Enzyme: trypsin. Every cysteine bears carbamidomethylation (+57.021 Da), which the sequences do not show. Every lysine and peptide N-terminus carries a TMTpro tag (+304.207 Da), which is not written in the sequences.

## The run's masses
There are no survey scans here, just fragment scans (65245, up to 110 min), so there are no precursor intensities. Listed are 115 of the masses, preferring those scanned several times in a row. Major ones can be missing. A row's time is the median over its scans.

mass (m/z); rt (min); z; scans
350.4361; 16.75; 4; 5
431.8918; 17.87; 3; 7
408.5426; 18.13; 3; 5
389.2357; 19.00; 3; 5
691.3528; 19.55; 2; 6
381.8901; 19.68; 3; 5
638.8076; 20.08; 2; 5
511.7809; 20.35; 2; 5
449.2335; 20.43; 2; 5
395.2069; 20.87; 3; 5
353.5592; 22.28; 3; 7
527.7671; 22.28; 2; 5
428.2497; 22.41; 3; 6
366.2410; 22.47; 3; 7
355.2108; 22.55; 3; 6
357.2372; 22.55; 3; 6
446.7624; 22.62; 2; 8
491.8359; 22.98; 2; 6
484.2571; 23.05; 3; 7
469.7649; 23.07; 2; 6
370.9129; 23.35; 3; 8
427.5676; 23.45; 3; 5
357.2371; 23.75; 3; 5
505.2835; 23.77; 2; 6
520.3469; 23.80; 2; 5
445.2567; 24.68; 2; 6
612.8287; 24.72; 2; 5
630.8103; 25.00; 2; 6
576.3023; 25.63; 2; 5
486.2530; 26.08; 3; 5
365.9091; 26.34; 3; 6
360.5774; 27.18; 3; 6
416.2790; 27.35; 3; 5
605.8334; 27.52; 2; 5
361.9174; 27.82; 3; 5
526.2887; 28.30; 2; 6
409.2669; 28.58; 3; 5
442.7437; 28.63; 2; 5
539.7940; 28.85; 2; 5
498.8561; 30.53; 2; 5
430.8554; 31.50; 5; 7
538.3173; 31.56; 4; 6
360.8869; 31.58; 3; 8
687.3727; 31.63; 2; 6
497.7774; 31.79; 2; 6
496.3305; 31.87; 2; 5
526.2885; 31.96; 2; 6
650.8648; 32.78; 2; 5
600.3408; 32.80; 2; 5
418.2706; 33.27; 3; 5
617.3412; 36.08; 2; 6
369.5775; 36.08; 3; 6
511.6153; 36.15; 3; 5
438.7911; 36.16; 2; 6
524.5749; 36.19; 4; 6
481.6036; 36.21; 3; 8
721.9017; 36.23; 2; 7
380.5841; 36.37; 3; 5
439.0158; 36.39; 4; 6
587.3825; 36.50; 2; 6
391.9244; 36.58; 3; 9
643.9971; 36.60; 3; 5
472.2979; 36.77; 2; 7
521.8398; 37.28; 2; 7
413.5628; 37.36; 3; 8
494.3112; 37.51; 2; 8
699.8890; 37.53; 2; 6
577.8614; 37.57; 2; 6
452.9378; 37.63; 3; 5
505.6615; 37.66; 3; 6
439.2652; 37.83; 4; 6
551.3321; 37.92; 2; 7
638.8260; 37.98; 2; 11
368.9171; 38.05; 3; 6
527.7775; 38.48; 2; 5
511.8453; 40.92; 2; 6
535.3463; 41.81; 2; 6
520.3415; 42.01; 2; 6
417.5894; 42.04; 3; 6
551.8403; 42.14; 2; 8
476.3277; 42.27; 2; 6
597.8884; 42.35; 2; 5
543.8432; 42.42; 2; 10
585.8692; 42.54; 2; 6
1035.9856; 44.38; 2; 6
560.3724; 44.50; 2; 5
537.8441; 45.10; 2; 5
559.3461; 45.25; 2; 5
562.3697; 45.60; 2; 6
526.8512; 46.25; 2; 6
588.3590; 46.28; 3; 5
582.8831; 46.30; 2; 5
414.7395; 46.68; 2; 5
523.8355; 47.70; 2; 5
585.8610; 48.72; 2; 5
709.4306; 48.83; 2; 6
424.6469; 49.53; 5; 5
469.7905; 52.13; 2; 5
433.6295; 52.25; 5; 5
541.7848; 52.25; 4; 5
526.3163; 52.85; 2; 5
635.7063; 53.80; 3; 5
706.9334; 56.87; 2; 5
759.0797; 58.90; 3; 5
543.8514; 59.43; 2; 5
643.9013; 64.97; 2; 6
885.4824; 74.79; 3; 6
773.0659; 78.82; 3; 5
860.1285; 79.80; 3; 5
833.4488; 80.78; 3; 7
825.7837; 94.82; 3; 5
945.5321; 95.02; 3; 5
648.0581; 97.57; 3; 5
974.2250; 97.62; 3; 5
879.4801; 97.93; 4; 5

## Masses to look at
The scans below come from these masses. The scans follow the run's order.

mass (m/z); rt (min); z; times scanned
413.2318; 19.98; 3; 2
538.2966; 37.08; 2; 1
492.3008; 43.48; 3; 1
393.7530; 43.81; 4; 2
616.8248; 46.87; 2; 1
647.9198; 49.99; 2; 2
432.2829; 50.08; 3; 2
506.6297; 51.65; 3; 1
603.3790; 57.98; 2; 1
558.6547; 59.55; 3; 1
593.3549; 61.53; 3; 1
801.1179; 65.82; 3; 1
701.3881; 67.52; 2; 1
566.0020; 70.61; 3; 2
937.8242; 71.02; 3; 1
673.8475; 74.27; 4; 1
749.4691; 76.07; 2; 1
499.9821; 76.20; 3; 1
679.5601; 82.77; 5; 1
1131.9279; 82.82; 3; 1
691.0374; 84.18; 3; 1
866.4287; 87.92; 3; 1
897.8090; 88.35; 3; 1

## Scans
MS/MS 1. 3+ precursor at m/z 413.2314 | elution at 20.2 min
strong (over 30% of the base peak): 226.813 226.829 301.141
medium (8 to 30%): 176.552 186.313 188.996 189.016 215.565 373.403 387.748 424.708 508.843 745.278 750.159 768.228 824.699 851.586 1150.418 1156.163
Hits: no confident match

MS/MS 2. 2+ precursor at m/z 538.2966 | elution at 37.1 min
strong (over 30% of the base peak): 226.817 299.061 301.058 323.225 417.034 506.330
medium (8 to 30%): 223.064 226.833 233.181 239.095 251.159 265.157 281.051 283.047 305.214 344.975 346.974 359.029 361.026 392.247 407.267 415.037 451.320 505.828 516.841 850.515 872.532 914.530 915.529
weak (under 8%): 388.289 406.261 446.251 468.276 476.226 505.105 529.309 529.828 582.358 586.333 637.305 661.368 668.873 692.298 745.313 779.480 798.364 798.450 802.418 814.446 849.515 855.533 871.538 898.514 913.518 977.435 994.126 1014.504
Hits: unknown

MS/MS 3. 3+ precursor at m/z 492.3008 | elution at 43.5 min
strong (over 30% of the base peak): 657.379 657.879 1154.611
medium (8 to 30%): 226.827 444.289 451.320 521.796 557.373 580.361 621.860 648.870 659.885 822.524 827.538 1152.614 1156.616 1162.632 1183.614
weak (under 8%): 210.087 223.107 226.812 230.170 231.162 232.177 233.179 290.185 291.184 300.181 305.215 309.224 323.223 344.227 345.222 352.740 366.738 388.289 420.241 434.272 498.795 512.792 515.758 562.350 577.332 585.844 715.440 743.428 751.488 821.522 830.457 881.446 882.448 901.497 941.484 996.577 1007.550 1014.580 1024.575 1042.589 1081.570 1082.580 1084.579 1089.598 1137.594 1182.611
Hits: {"RLASYEK": 0.90}
Assignments: {"b1(2+)": 231.162, "tag ion": 305.215, "b3(2+)": 323.223, "b4(2+)": 366.738, "y1": 451.320, "b6(2+)": 512.792, "b2-NH3": 557.373, "y2-H2O": 562.350, "y2": 580.361, "b4-NH3": 715.440, "y3": 743.428, "y4": 830.457, "y5": 901.497, "y6-H2O": 996.577, "b6-NH3": 1007.550, "y6": 1014.580, "b6": 1024.575}

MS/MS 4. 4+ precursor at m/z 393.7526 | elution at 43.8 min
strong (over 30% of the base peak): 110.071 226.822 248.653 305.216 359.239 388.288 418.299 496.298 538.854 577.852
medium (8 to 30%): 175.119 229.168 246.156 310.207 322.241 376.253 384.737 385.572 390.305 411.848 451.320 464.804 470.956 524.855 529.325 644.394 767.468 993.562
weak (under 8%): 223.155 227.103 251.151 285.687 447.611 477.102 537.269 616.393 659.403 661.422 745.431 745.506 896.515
Hits: {"IPEKHLAR": 0.99}
Assignments: {"imm. H": 110.071, "y1": 175.119, "int(HL-CO)": 223.155, "int(PE)": 227.103, "y2": 246.156, "y4(2+)": 248.653, "int(HL)": 251.151, "tag ion": 305.216, "y5(3+)": 310.207, "y3": 359.239, "y7(3+)": 385.572, "a1": 390.305, "b1": 418.299, "y5(2+)": 464.804, "y4": 496.298, "y6(2+)": 529.325, "b4(2+)": 538.854, "y7(2+)": 577.852, "a3": 616.393, "b3": 644.394, "int(PEK)": 659.403}

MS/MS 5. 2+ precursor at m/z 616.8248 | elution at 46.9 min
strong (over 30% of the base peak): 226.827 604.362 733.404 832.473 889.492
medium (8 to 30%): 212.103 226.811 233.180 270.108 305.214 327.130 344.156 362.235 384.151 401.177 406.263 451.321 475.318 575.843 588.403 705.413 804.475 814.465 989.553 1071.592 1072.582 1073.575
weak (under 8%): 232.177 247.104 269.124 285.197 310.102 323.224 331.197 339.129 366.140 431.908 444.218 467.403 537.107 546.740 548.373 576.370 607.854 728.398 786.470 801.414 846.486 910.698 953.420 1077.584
Hits: {"GIEEVGPNN": 0.99}
Assignments: {"int(PN)": 212.103, "y2": 247.104, "int(GPN)": 269.124, "tag ion": 305.214, "y3-NH3": 327.130, "y3": 344.156, "b1": 362.235, "y4-NH3": 384.151, "y4": 401.177, "b2": 475.318, "a3": 576.370, "b3": 604.362, "a4": 705.413, "b4": 733.404, "a5": 804.475, "b5-H2O": 814.465, "b5": 832.473, "b6": 889.492}

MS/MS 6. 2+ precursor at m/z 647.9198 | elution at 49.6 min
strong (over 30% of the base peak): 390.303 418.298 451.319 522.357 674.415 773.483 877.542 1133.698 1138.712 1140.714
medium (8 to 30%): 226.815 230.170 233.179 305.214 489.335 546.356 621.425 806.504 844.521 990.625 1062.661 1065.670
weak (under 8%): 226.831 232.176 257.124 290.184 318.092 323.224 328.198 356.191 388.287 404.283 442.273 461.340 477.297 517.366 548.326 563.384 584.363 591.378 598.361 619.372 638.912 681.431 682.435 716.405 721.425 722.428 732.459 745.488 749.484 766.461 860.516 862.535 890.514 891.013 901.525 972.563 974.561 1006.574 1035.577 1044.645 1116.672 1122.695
Hits: {"IAGQVAK": 0.99}
Assignments: {"int(AGQ)": 257.124, "tag ion": 305.214, "int(AGQV)": 356.191, "a1": 390.303, "b1": 418.298, "y1": 451.319, "a2": 461.340, "b2": 489.335, "y2": 522.357, "b3": 546.356, "y3": 621.425, "p-H2O(2+)": 638.912, "b4": 674.415, "y4-NH3": 732.459, "a5": 745.488, "y4": 749.484, "b5": 773.483, "y5": 806.504, "b6": 844.521, "y6-NH3": 860.516, "y6": 877.542}

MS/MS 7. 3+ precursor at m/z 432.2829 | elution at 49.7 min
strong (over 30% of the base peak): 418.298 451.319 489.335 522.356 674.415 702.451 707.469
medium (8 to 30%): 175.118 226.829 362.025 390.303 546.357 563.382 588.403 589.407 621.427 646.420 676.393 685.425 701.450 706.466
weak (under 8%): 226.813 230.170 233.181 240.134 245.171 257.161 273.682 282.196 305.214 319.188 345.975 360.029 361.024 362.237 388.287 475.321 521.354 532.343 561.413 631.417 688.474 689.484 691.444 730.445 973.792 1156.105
Same neutral mass as scan 6, in a different charge state and at about the same time. Shared peaks include that scan's b1, b2, b3, b4, y1, y2 and y3.
Hits: {"IAGQVAK": 0.99}
Assignments: {"tag ion": 305.214, "a1": 390.303, "b1": 418.298, "y1": 451.319, "b2": 489.335, "y2": 522.356, "b3": 546.357, "y3": 621.427, "a4": 646.420, "b4": 674.415}

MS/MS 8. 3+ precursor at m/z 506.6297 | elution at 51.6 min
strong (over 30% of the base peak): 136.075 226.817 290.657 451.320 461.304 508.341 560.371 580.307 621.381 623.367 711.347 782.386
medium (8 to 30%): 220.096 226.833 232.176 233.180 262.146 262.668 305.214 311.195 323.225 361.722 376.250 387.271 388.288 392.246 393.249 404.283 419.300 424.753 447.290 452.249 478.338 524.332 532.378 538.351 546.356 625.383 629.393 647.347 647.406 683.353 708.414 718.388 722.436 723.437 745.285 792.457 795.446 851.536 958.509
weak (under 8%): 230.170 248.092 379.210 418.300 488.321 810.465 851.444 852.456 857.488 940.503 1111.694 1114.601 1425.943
Hits: {"VGVYSSPHLVR": 0.99}
Assignments: {"imm. Y": 136.075, "y4(2+)": 262.668, "tag ion": 305.214, "y5(2+)": 311.195, "y3": 387.271, "b1": 404.283, "b2": 461.304, "y4": 524.332, "a3": 532.378, "b3": 560.371, "y5": 621.381, "y6": 708.414, "b4": 723.437, "b5-H2O": 792.457, "y7": 795.446, "b5": 810.465, "y8-H2O": 940.503, "y8": 958.509, "y10": 1114.601}

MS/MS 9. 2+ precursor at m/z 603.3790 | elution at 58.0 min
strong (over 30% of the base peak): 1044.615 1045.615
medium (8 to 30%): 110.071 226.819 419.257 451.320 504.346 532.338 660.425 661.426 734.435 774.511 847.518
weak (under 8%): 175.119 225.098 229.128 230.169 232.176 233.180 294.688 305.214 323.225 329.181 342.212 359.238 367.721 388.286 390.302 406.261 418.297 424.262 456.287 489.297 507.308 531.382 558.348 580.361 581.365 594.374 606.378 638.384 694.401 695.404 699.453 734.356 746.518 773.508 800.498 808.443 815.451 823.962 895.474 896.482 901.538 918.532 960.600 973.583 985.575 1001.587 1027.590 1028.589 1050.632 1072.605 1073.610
Hits: {"TTVQLLAR": 0.90}
Assignments: {"y1": 175.119, "y2-NH3": 229.128, "tag ion": 305.214, "y3-NH3": 342.212, "y3": 359.238, "b1": 406.261, "b2-H2O": 489.297, "b2": 507.308, "p-H2O(2+)": 594.374, "b3": 606.378, "y6": 699.453, "b4": 734.435, "y7": 800.498, "b5": 847.518, "b6": 960.600}

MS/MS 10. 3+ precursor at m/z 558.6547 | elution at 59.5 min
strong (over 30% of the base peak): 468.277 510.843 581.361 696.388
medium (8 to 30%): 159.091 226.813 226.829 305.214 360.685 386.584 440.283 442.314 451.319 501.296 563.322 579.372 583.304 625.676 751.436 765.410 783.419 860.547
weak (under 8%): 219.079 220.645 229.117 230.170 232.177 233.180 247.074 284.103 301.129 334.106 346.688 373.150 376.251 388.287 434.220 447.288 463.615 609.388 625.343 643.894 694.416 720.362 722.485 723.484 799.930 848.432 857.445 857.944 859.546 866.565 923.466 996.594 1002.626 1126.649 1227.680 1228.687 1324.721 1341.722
Hits: {"DYHFVVSAK": 0.90}
Assignments: {"tag ion": 305.214, "b3(2+)": 360.685, "b4(2+)": 434.220, "y1": 451.319, "b2": 583.304, "y3": 609.388, "b3": 720.362}

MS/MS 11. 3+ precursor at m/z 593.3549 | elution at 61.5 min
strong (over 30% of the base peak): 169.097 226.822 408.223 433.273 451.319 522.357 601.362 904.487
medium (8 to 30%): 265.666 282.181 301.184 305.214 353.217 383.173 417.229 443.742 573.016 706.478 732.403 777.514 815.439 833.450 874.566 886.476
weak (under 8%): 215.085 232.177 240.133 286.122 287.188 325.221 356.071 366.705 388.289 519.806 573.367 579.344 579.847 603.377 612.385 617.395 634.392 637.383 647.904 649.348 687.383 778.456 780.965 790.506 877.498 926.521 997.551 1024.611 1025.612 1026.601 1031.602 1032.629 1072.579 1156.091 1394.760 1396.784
Hits: {"QPAMTAPALAAK": 0.99}
Assignments: {"int(PA)": 169.097, "int(APA)": 240.133, "int(PAL)": 282.181, "tag ion": 305.214, "int(APAL)": 353.217, "b1": 433.273, "y1": 451.319, "y2": 522.357, "a3": 573.367, "b3": 601.362, "y4": 706.478, "b4": 732.403, "y5": 777.514, "b5-H2O": 815.439, "b5": 833.450, "y6": 874.566, "b6-H2O": 886.476, "b6": 904.487, "b8": 1072.579}

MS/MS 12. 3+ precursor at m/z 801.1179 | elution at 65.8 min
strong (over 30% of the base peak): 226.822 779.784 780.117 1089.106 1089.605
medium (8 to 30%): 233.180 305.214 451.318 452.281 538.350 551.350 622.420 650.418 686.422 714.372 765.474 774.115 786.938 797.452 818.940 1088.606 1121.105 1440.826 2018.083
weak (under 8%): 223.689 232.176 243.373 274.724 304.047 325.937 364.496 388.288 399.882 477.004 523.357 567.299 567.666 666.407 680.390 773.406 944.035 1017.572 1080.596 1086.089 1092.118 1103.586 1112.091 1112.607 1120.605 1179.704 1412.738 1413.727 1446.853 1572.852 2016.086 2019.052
Hits: {"FVVM[+15.9949]PGRDTVVDVQSK": 0.99}
Assignments: {"tag ion": 305.214, "y1": 451.318, "b1": 452.281, "a2": 523.357, "y2": 538.350, "b2": 551.350, "a3": 622.420, "b3": 650.418, "y3": 666.407, "y4": 765.474, "p-CH4SO(3+)": 779.784, "p-CH4SO(3+) isotope": 780.117, "b4": 797.452, "b12(2+)": 818.940}

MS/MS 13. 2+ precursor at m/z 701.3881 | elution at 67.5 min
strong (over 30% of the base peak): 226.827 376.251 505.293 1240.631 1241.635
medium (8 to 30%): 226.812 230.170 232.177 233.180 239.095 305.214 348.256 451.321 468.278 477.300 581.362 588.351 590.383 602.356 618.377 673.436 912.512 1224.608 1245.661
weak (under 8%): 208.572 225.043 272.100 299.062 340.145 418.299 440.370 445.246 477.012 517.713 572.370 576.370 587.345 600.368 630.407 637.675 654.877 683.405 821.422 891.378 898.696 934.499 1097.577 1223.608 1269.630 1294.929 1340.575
Hits: {"YLPYAISDR": 0.50}
Assignments: {"tag ion": 305.214, "b1": 468.278, "b2": 581.362, "y7": 821.422, "b5": 912.512, "y8": 934.499}

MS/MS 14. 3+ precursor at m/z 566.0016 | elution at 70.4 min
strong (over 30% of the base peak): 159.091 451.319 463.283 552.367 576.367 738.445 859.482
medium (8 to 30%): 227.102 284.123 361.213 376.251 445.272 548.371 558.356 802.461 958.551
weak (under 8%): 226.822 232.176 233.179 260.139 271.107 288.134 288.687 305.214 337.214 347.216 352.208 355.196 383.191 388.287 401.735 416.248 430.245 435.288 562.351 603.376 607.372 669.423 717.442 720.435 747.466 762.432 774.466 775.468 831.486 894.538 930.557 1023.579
Hits: {"ASIPEGVWTK": 0.99}
Assignments: {"imm. W": 159.091, "int(PE)": 227.102, "int(WT-CO)": 260.139, "int(PEG)": 284.123, "int(WT)": 288.134, "tag ion": 305.214, "y3-NH3(2+)": 361.213, "b1": 376.251, "int(PEGV)": 383.191, "a2": 435.288, "b2-H2O": 445.272, "y1": 451.319, "b2": 463.283, "a3": 548.371, "y2": 552.367, "b3-H2O": 558.356, "b3": 576.367, "y3-H2O": 720.435, "y3": 738.445, "a5": 774.466, "b5": 802.461, "a6": 831.486, "b6": 859.482, "y5": 894.538, "a7": 930.557, "b7": 958.551, "y6": 1023.579}

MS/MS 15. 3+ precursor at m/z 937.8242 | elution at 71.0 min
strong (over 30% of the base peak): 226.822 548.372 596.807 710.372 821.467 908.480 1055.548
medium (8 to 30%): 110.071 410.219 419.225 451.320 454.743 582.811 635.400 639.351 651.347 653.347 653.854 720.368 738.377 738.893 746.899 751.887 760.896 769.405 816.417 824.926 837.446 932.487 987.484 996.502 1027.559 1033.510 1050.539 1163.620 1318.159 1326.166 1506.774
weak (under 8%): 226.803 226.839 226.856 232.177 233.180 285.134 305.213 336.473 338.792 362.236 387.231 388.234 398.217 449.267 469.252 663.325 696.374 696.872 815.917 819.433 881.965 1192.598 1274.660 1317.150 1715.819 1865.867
Hits: {"GSMASVAFHLNTQLNN[+0.9840]GESPK": 0.98}
Assignments: {"imm. H": 110.071, "int(FH)": 285.134, "tag ion": 305.213, "b1": 362.236, "int(FHL)": 398.217, "b2": 449.267, "y1": 451.320, "int(AFHL)": 469.252, "y2": 548.372, "b9(2+)": 596.807, "y3": 635.400, "b4": 651.347, "b10(2+)": 653.347, "b10(2+) isotope": 653.854, "y10(2+)": 696.872, "b11(2+)": 710.372, "b5-H2O": 720.368, "b5": 738.377, "b12-H2O(2+)": 751.887, "b12(2+)": 760.896, "b13-H2O(2+)": 815.917, "b13-NH3(2+)": 816.417, "b6-H2O": 819.433, "y5": 821.467, "b13(2+)": 824.926, "b6": 837.446, "b7": 908.480, "b16-NH3(2+)": 987.484, "a8": 1027.559, "y7-NH3": 1033.510, "y7": 1050.539, "b8": 1055.548, "y8": 1163.620, "b9": 1192.598, "y9-NH3": 1274.660, "y11": 1506.774}

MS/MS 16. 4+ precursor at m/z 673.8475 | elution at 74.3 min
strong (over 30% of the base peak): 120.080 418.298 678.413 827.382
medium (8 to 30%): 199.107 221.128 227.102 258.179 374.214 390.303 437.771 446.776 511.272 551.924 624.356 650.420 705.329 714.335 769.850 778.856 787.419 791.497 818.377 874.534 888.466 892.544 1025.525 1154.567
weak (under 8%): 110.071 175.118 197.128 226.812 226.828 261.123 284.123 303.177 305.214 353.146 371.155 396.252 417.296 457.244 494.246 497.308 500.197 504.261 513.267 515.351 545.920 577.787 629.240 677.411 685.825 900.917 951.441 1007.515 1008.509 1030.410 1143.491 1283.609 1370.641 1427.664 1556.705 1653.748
Hits: {"LPYITFPEGSEEHTYLHAQR": 0.99}
Assignments: {"imm. H": 110.071, "imm. F": 120.080, "y1": 175.118, "int(PE-CO)": 199.107, "int(PE)": 227.102, "int(PY)": 261.123, "int(PEG)": 284.123, "y2": 303.177, "tag ion": 305.214, "int(PEGS)": 371.155, "y3": 374.214, "a1": 390.303, "b1": 418.298, "y4-NH3": 494.246, "int(PEGSE)": 500.197, "y8-H2O(2+)": 504.261, "y4": 511.272, "y8(2+)": 513.267, "b2": 515.351, "y14(3+)": 551.924, "y9(2+)": 577.787, "y5": 624.356, "int(PEGSEE)": 629.240, "a3": 650.420, "b3": 678.413, "y11(2+)": 685.825, "y12-H2O(2+)": 705.329, "y12(2+)": 714.335, "y13-H2O(2+)": 769.850, "y13(2+)": 778.856, "y6": 787.419, "b4": 791.497, "y14-H2O(2+)": 818.377, "y14(2+)": 827.382, "b5-H2O": 874.534, "y7": 888.466, "b5": 892.544, "y15(2+)": 900.917, "y16(2+)": 951.441, "y8-H2O": 1007.515, "y8": 1025.525, "y9": 1154.567, "y10": 1283.609, "y11": 1370.641, "y12": 1427.664, "y13": 1556.705, "y14": 1653.748}

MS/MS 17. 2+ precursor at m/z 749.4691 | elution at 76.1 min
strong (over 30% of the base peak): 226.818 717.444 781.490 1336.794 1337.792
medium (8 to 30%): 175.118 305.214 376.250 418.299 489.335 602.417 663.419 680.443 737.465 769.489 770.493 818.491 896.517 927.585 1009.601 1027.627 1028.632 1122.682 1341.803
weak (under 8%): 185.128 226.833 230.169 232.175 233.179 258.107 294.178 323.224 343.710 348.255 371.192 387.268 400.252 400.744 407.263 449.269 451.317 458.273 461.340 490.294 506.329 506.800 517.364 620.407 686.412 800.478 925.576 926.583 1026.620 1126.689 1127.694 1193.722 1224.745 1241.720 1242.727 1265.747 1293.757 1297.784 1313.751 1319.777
Hits: {"AIIDTPPVLVR": 0.99}
Assignments: {"y1": 175.118, "int(PPV)": 294.178, "tag ion": 305.214, "a1": 348.255, "b1": 376.250, "y3": 387.268, "int(PPVL)": 407.263, "a2": 461.340, "b2": 489.335, "int(PPVLV)": 506.329, "b3": 602.417, "y6-NH3": 663.419, "y6": 680.443, "b4": 717.444, "y7": 781.490, "b5-H2O": 800.478, "b5": 818.491, "y8": 896.517, "y9": 1009.601, "y10": 1122.682, "b9": 1224.745}

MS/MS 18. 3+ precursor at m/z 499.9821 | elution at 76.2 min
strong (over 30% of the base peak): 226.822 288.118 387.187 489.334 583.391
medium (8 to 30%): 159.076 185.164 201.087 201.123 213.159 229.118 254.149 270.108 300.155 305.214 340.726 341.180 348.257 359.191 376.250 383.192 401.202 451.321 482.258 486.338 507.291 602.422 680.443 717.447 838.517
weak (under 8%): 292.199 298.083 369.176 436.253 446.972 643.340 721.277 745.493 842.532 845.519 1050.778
Same neutral mass as scan 17, at another charge and at about the same time. Shared peaks include scan 17's b1, b2, b3, b4 and y6.
Hits: {"AIIDTPPVLVR": 0.99}
Assignments: {"y5(2+)": 292.199, "tag ion": 305.214, "y6(2+)": 340.726, "a1": 348.257, "b1": 376.250, "y4": 486.338, "b2": 489.334, "y5": 583.391, "b3": 602.422, "y6": 680.443, "b4": 717.447}

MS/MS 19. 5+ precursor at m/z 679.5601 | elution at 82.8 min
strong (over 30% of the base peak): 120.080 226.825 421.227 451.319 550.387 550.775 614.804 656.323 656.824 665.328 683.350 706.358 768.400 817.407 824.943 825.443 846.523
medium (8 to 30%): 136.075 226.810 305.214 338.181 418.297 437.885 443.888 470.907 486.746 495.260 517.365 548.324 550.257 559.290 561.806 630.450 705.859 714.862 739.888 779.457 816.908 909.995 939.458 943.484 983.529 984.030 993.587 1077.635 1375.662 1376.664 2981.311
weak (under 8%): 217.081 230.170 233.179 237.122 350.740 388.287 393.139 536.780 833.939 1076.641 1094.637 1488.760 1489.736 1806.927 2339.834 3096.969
Hits: {"IHNGDMQQTVFGILGINEEEQREK": 0.99}
Assignments: {"imm. F": 120.080, "tag ion": 305.214, "b1": 418.297, "b5(2+)": 421.227, "y1": 451.319, "b6(2+)": 486.746, "b7(2+)": 550.775, "y6(2+)": 561.806, "b8(2+)": 614.804, "b9-H2O(2+)": 656.323, "b9-H2O(2+) isotope": 656.824, "b9(2+)": 665.328, "y8(2+)": 683.350, "b10-H2O(2+)": 705.859, "b10-H2O(2+) isotope": 706.358, "b10(2+)": 714.862, "y9(2+)": 739.888, "y10(2+)": 768.400, "b12(2+)": 816.908, "b12(2+) isotope": 817.407, "y11(2+)": 824.943, "y11(2+) isotope": 825.443, "y13(2+)": 909.995, "y14(2+)": 983.529, "y14(2+) isotope": 984.030}

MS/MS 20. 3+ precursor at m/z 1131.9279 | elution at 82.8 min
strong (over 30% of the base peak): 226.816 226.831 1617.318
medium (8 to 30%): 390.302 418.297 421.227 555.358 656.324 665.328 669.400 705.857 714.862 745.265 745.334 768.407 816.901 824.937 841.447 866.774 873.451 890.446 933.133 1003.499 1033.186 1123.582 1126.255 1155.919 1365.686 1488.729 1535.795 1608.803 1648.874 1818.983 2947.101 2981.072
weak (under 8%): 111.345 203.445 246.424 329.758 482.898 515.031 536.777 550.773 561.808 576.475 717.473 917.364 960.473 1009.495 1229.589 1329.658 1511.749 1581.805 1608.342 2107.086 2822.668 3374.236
Same neutral mass as scan 19, in a different charge state and at about the same time. Recurring here: that scan's b5(2+), b7(2+), b9(2+), b10(2+), b12(2+), y6(2+), y10(2+) and y11(2+).
Hits: {"IHNGDMQQTVFGILGINEEEQREK": 0.99}
Assignments: {"a1": 390.302, "b1": 418.297, "b5(2+)": 421.227, "b7(2+)": 550.773, "b2": 555.358, "y6(2+)": 561.808, "b9-H2O(2+)": 656.324, "b9(2+)": 665.328, "b3": 669.400, "b10-H2O(2+)": 705.857, "b10(2+)": 714.862, "y10(2+)": 768.407, "b12(2+)": 816.901, "y11(2+)": 824.937, "b5": 841.447, "b13(2+)": 873.451, "p-NH3(3+)": 1126.255, "b9": 1329.658, "y8": 1365.686, "y23(2+)": 1488.729, "y10": 1535.795, "y11": 1648.874, "y13": 1818.983}

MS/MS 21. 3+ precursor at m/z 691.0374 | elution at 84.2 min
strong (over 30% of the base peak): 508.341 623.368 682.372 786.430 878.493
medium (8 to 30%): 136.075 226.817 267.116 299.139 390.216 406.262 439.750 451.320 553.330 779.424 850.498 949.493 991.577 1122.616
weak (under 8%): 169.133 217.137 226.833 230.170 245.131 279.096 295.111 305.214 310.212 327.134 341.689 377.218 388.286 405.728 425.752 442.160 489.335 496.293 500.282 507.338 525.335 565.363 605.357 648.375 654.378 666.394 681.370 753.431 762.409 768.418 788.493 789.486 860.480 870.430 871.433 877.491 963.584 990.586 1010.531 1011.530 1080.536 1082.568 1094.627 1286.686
Hits: {"TFEPVIMYYDGK": 0.99}
Assignments: {"imm. Y": 136.075, "int(IM-CO)": 217.137, "int(IM)": 245.131, "int(MY-CO)": 267.116, "int(YD)": 279.096, "int(MY)": 295.111, "int(YY-CO)": 299.139, "tag ion": 305.214, "int(PVI)": 310.212, "int(YY)": 327.134, "b1": 406.262, "int(YYD)": 442.160, "y1": 451.320, "y2": 508.341, "a2": 525.335, "b2": 553.330, "y3-H2O": 605.357, "y3": 623.368, "a3": 654.378, "b3": 682.372, "y4-H2O": 768.418, "b4": 779.424, "y4": 786.430, "a5": 850.498, "b5-H2O": 860.480, "b5": 878.493, "y5": 949.493, "a6": 963.584, "b6": 991.577, "y6": 1080.536, "a7": 1094.627, "b7": 1122.616}

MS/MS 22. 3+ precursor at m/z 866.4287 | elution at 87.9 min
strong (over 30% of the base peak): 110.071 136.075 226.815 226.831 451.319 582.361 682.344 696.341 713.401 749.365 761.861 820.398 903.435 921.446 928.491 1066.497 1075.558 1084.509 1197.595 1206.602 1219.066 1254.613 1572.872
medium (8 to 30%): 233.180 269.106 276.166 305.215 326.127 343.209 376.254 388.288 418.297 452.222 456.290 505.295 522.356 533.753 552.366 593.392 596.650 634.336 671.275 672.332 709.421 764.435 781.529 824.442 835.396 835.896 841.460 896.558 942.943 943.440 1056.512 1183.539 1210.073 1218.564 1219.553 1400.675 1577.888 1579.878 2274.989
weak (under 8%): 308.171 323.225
Hits: {"AEEDATYLGHMFSQMMK": 0.99}
Assignments: {"imm. H": 110.071, "imm. Y": 136.075, "int(HM)": 269.106, "tag ion": 305.215, "int(LGH)": 308.171, "int(GHM)": 326.127, "b1": 376.254, "y1": 451.319, "b2": 505.295, "y2": 582.361, "b3": 634.336, "y8(2+)": 672.332, "b10(2+)": 696.341, "y3": 713.401, "b4": 749.365, "b11(2+)": 761.861, "b5": 820.398, "b12(2+)": 835.396, "b12(2+) isotope": 835.896, "y4": 841.460, "b6-H2O": 903.435, "b6": 921.446, "y5": 928.491, "b14(2+)": 942.943, "b14(2+) isotope": 943.440, "a7": 1056.512, "b7-H2O": 1066.497, "y6": 1075.558, "b7": 1084.509, "b8": 1197.595, "y7": 1206.602, "b9": 1254.613, "y9": 1400.675}

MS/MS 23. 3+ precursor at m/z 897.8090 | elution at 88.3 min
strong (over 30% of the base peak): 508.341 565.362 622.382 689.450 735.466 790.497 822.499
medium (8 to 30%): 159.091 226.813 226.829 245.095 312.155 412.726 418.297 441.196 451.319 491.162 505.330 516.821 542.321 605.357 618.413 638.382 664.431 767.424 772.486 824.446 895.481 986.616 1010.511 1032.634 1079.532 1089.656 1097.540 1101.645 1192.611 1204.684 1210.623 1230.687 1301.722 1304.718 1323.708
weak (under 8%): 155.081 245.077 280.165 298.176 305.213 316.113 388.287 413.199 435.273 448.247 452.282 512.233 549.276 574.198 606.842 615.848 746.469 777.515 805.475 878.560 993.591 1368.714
Hits: {"FSVEGADSILPMM[+15.9949]DTLVNK": 0.60, "FSVEGADSILPM[+15.9949]MDTLVNK": 0.40}
Positional isomers that this scan does not fully resolve.
Assignments for the first candidate: {"tag ion": 305.213, "y1": 451.319, "b1": 452.282, "int(PMM[+15.9949]D)": 491.162, "y2": 565.362, "b3": 638.382, "y3": 664.431, "b4": 767.424, "y4": 777.515, "b5": 824.446, "y5": 878.560, "b6": 895.481, "y6": 993.591, "b7": 1010.511, "b8-H2O": 1079.532, "b8": 1097.540, "b9-H2O": 1192.611, "b9": 1210.623, "y9-CH4SO": 1304.718, "b10": 1323.708, "y9": 1368.714}
Probably co-isolated: LSLATPVDEAWDGPLSLNGK (3+, m/z 897.83): b2 505.330, y2 508.341, b3 618.413, y3 622.382, b4 689.450, y4 735.466, b5 790.497, y5 822.499, b7 986.616, y7 1032.634, y8 1089.656, b8 1101.645, y9 1204.684, b9 1230.687, b10 1301.722

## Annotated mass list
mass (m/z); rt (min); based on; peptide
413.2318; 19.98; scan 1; not assigned
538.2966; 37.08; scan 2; not assigned
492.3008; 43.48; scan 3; RLASYEK
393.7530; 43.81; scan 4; IPEKHLAR
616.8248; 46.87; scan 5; GIEEVGPNN
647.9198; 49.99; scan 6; IAGQVAK
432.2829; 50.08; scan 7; IAGQVAK
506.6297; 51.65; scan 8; VGVYSSPHLVR
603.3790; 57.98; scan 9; TTVQLLAR
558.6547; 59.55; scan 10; DYHFVVSAK
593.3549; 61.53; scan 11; QPAMTAPALAAK
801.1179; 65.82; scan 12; FVVM[+15.9949]PGRDTVVDVQSK
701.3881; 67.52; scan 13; YLPYAISDR (only a guess)
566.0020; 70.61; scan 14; ASIPEGVWTK
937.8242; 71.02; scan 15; GSMASVAFHLNTQLNN[+0.9840]GESPK
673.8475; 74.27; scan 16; LPYITFPEGSEEHTYLHAQR
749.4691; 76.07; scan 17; AIIDTPPVLVR
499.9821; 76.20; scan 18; AIIDTPPVLVR
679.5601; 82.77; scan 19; IHNGDMQQTVFGILGINEEEQREK
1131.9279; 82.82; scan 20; IHNGDMQQTVFGILGINEEEQREK
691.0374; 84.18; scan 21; TFEPVIMYYDGK
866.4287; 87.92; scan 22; AEEDATYLGHMFSQMMK
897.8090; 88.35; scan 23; FSVEGADSILPMM[+15.9949]DTLVNK (site uncertain)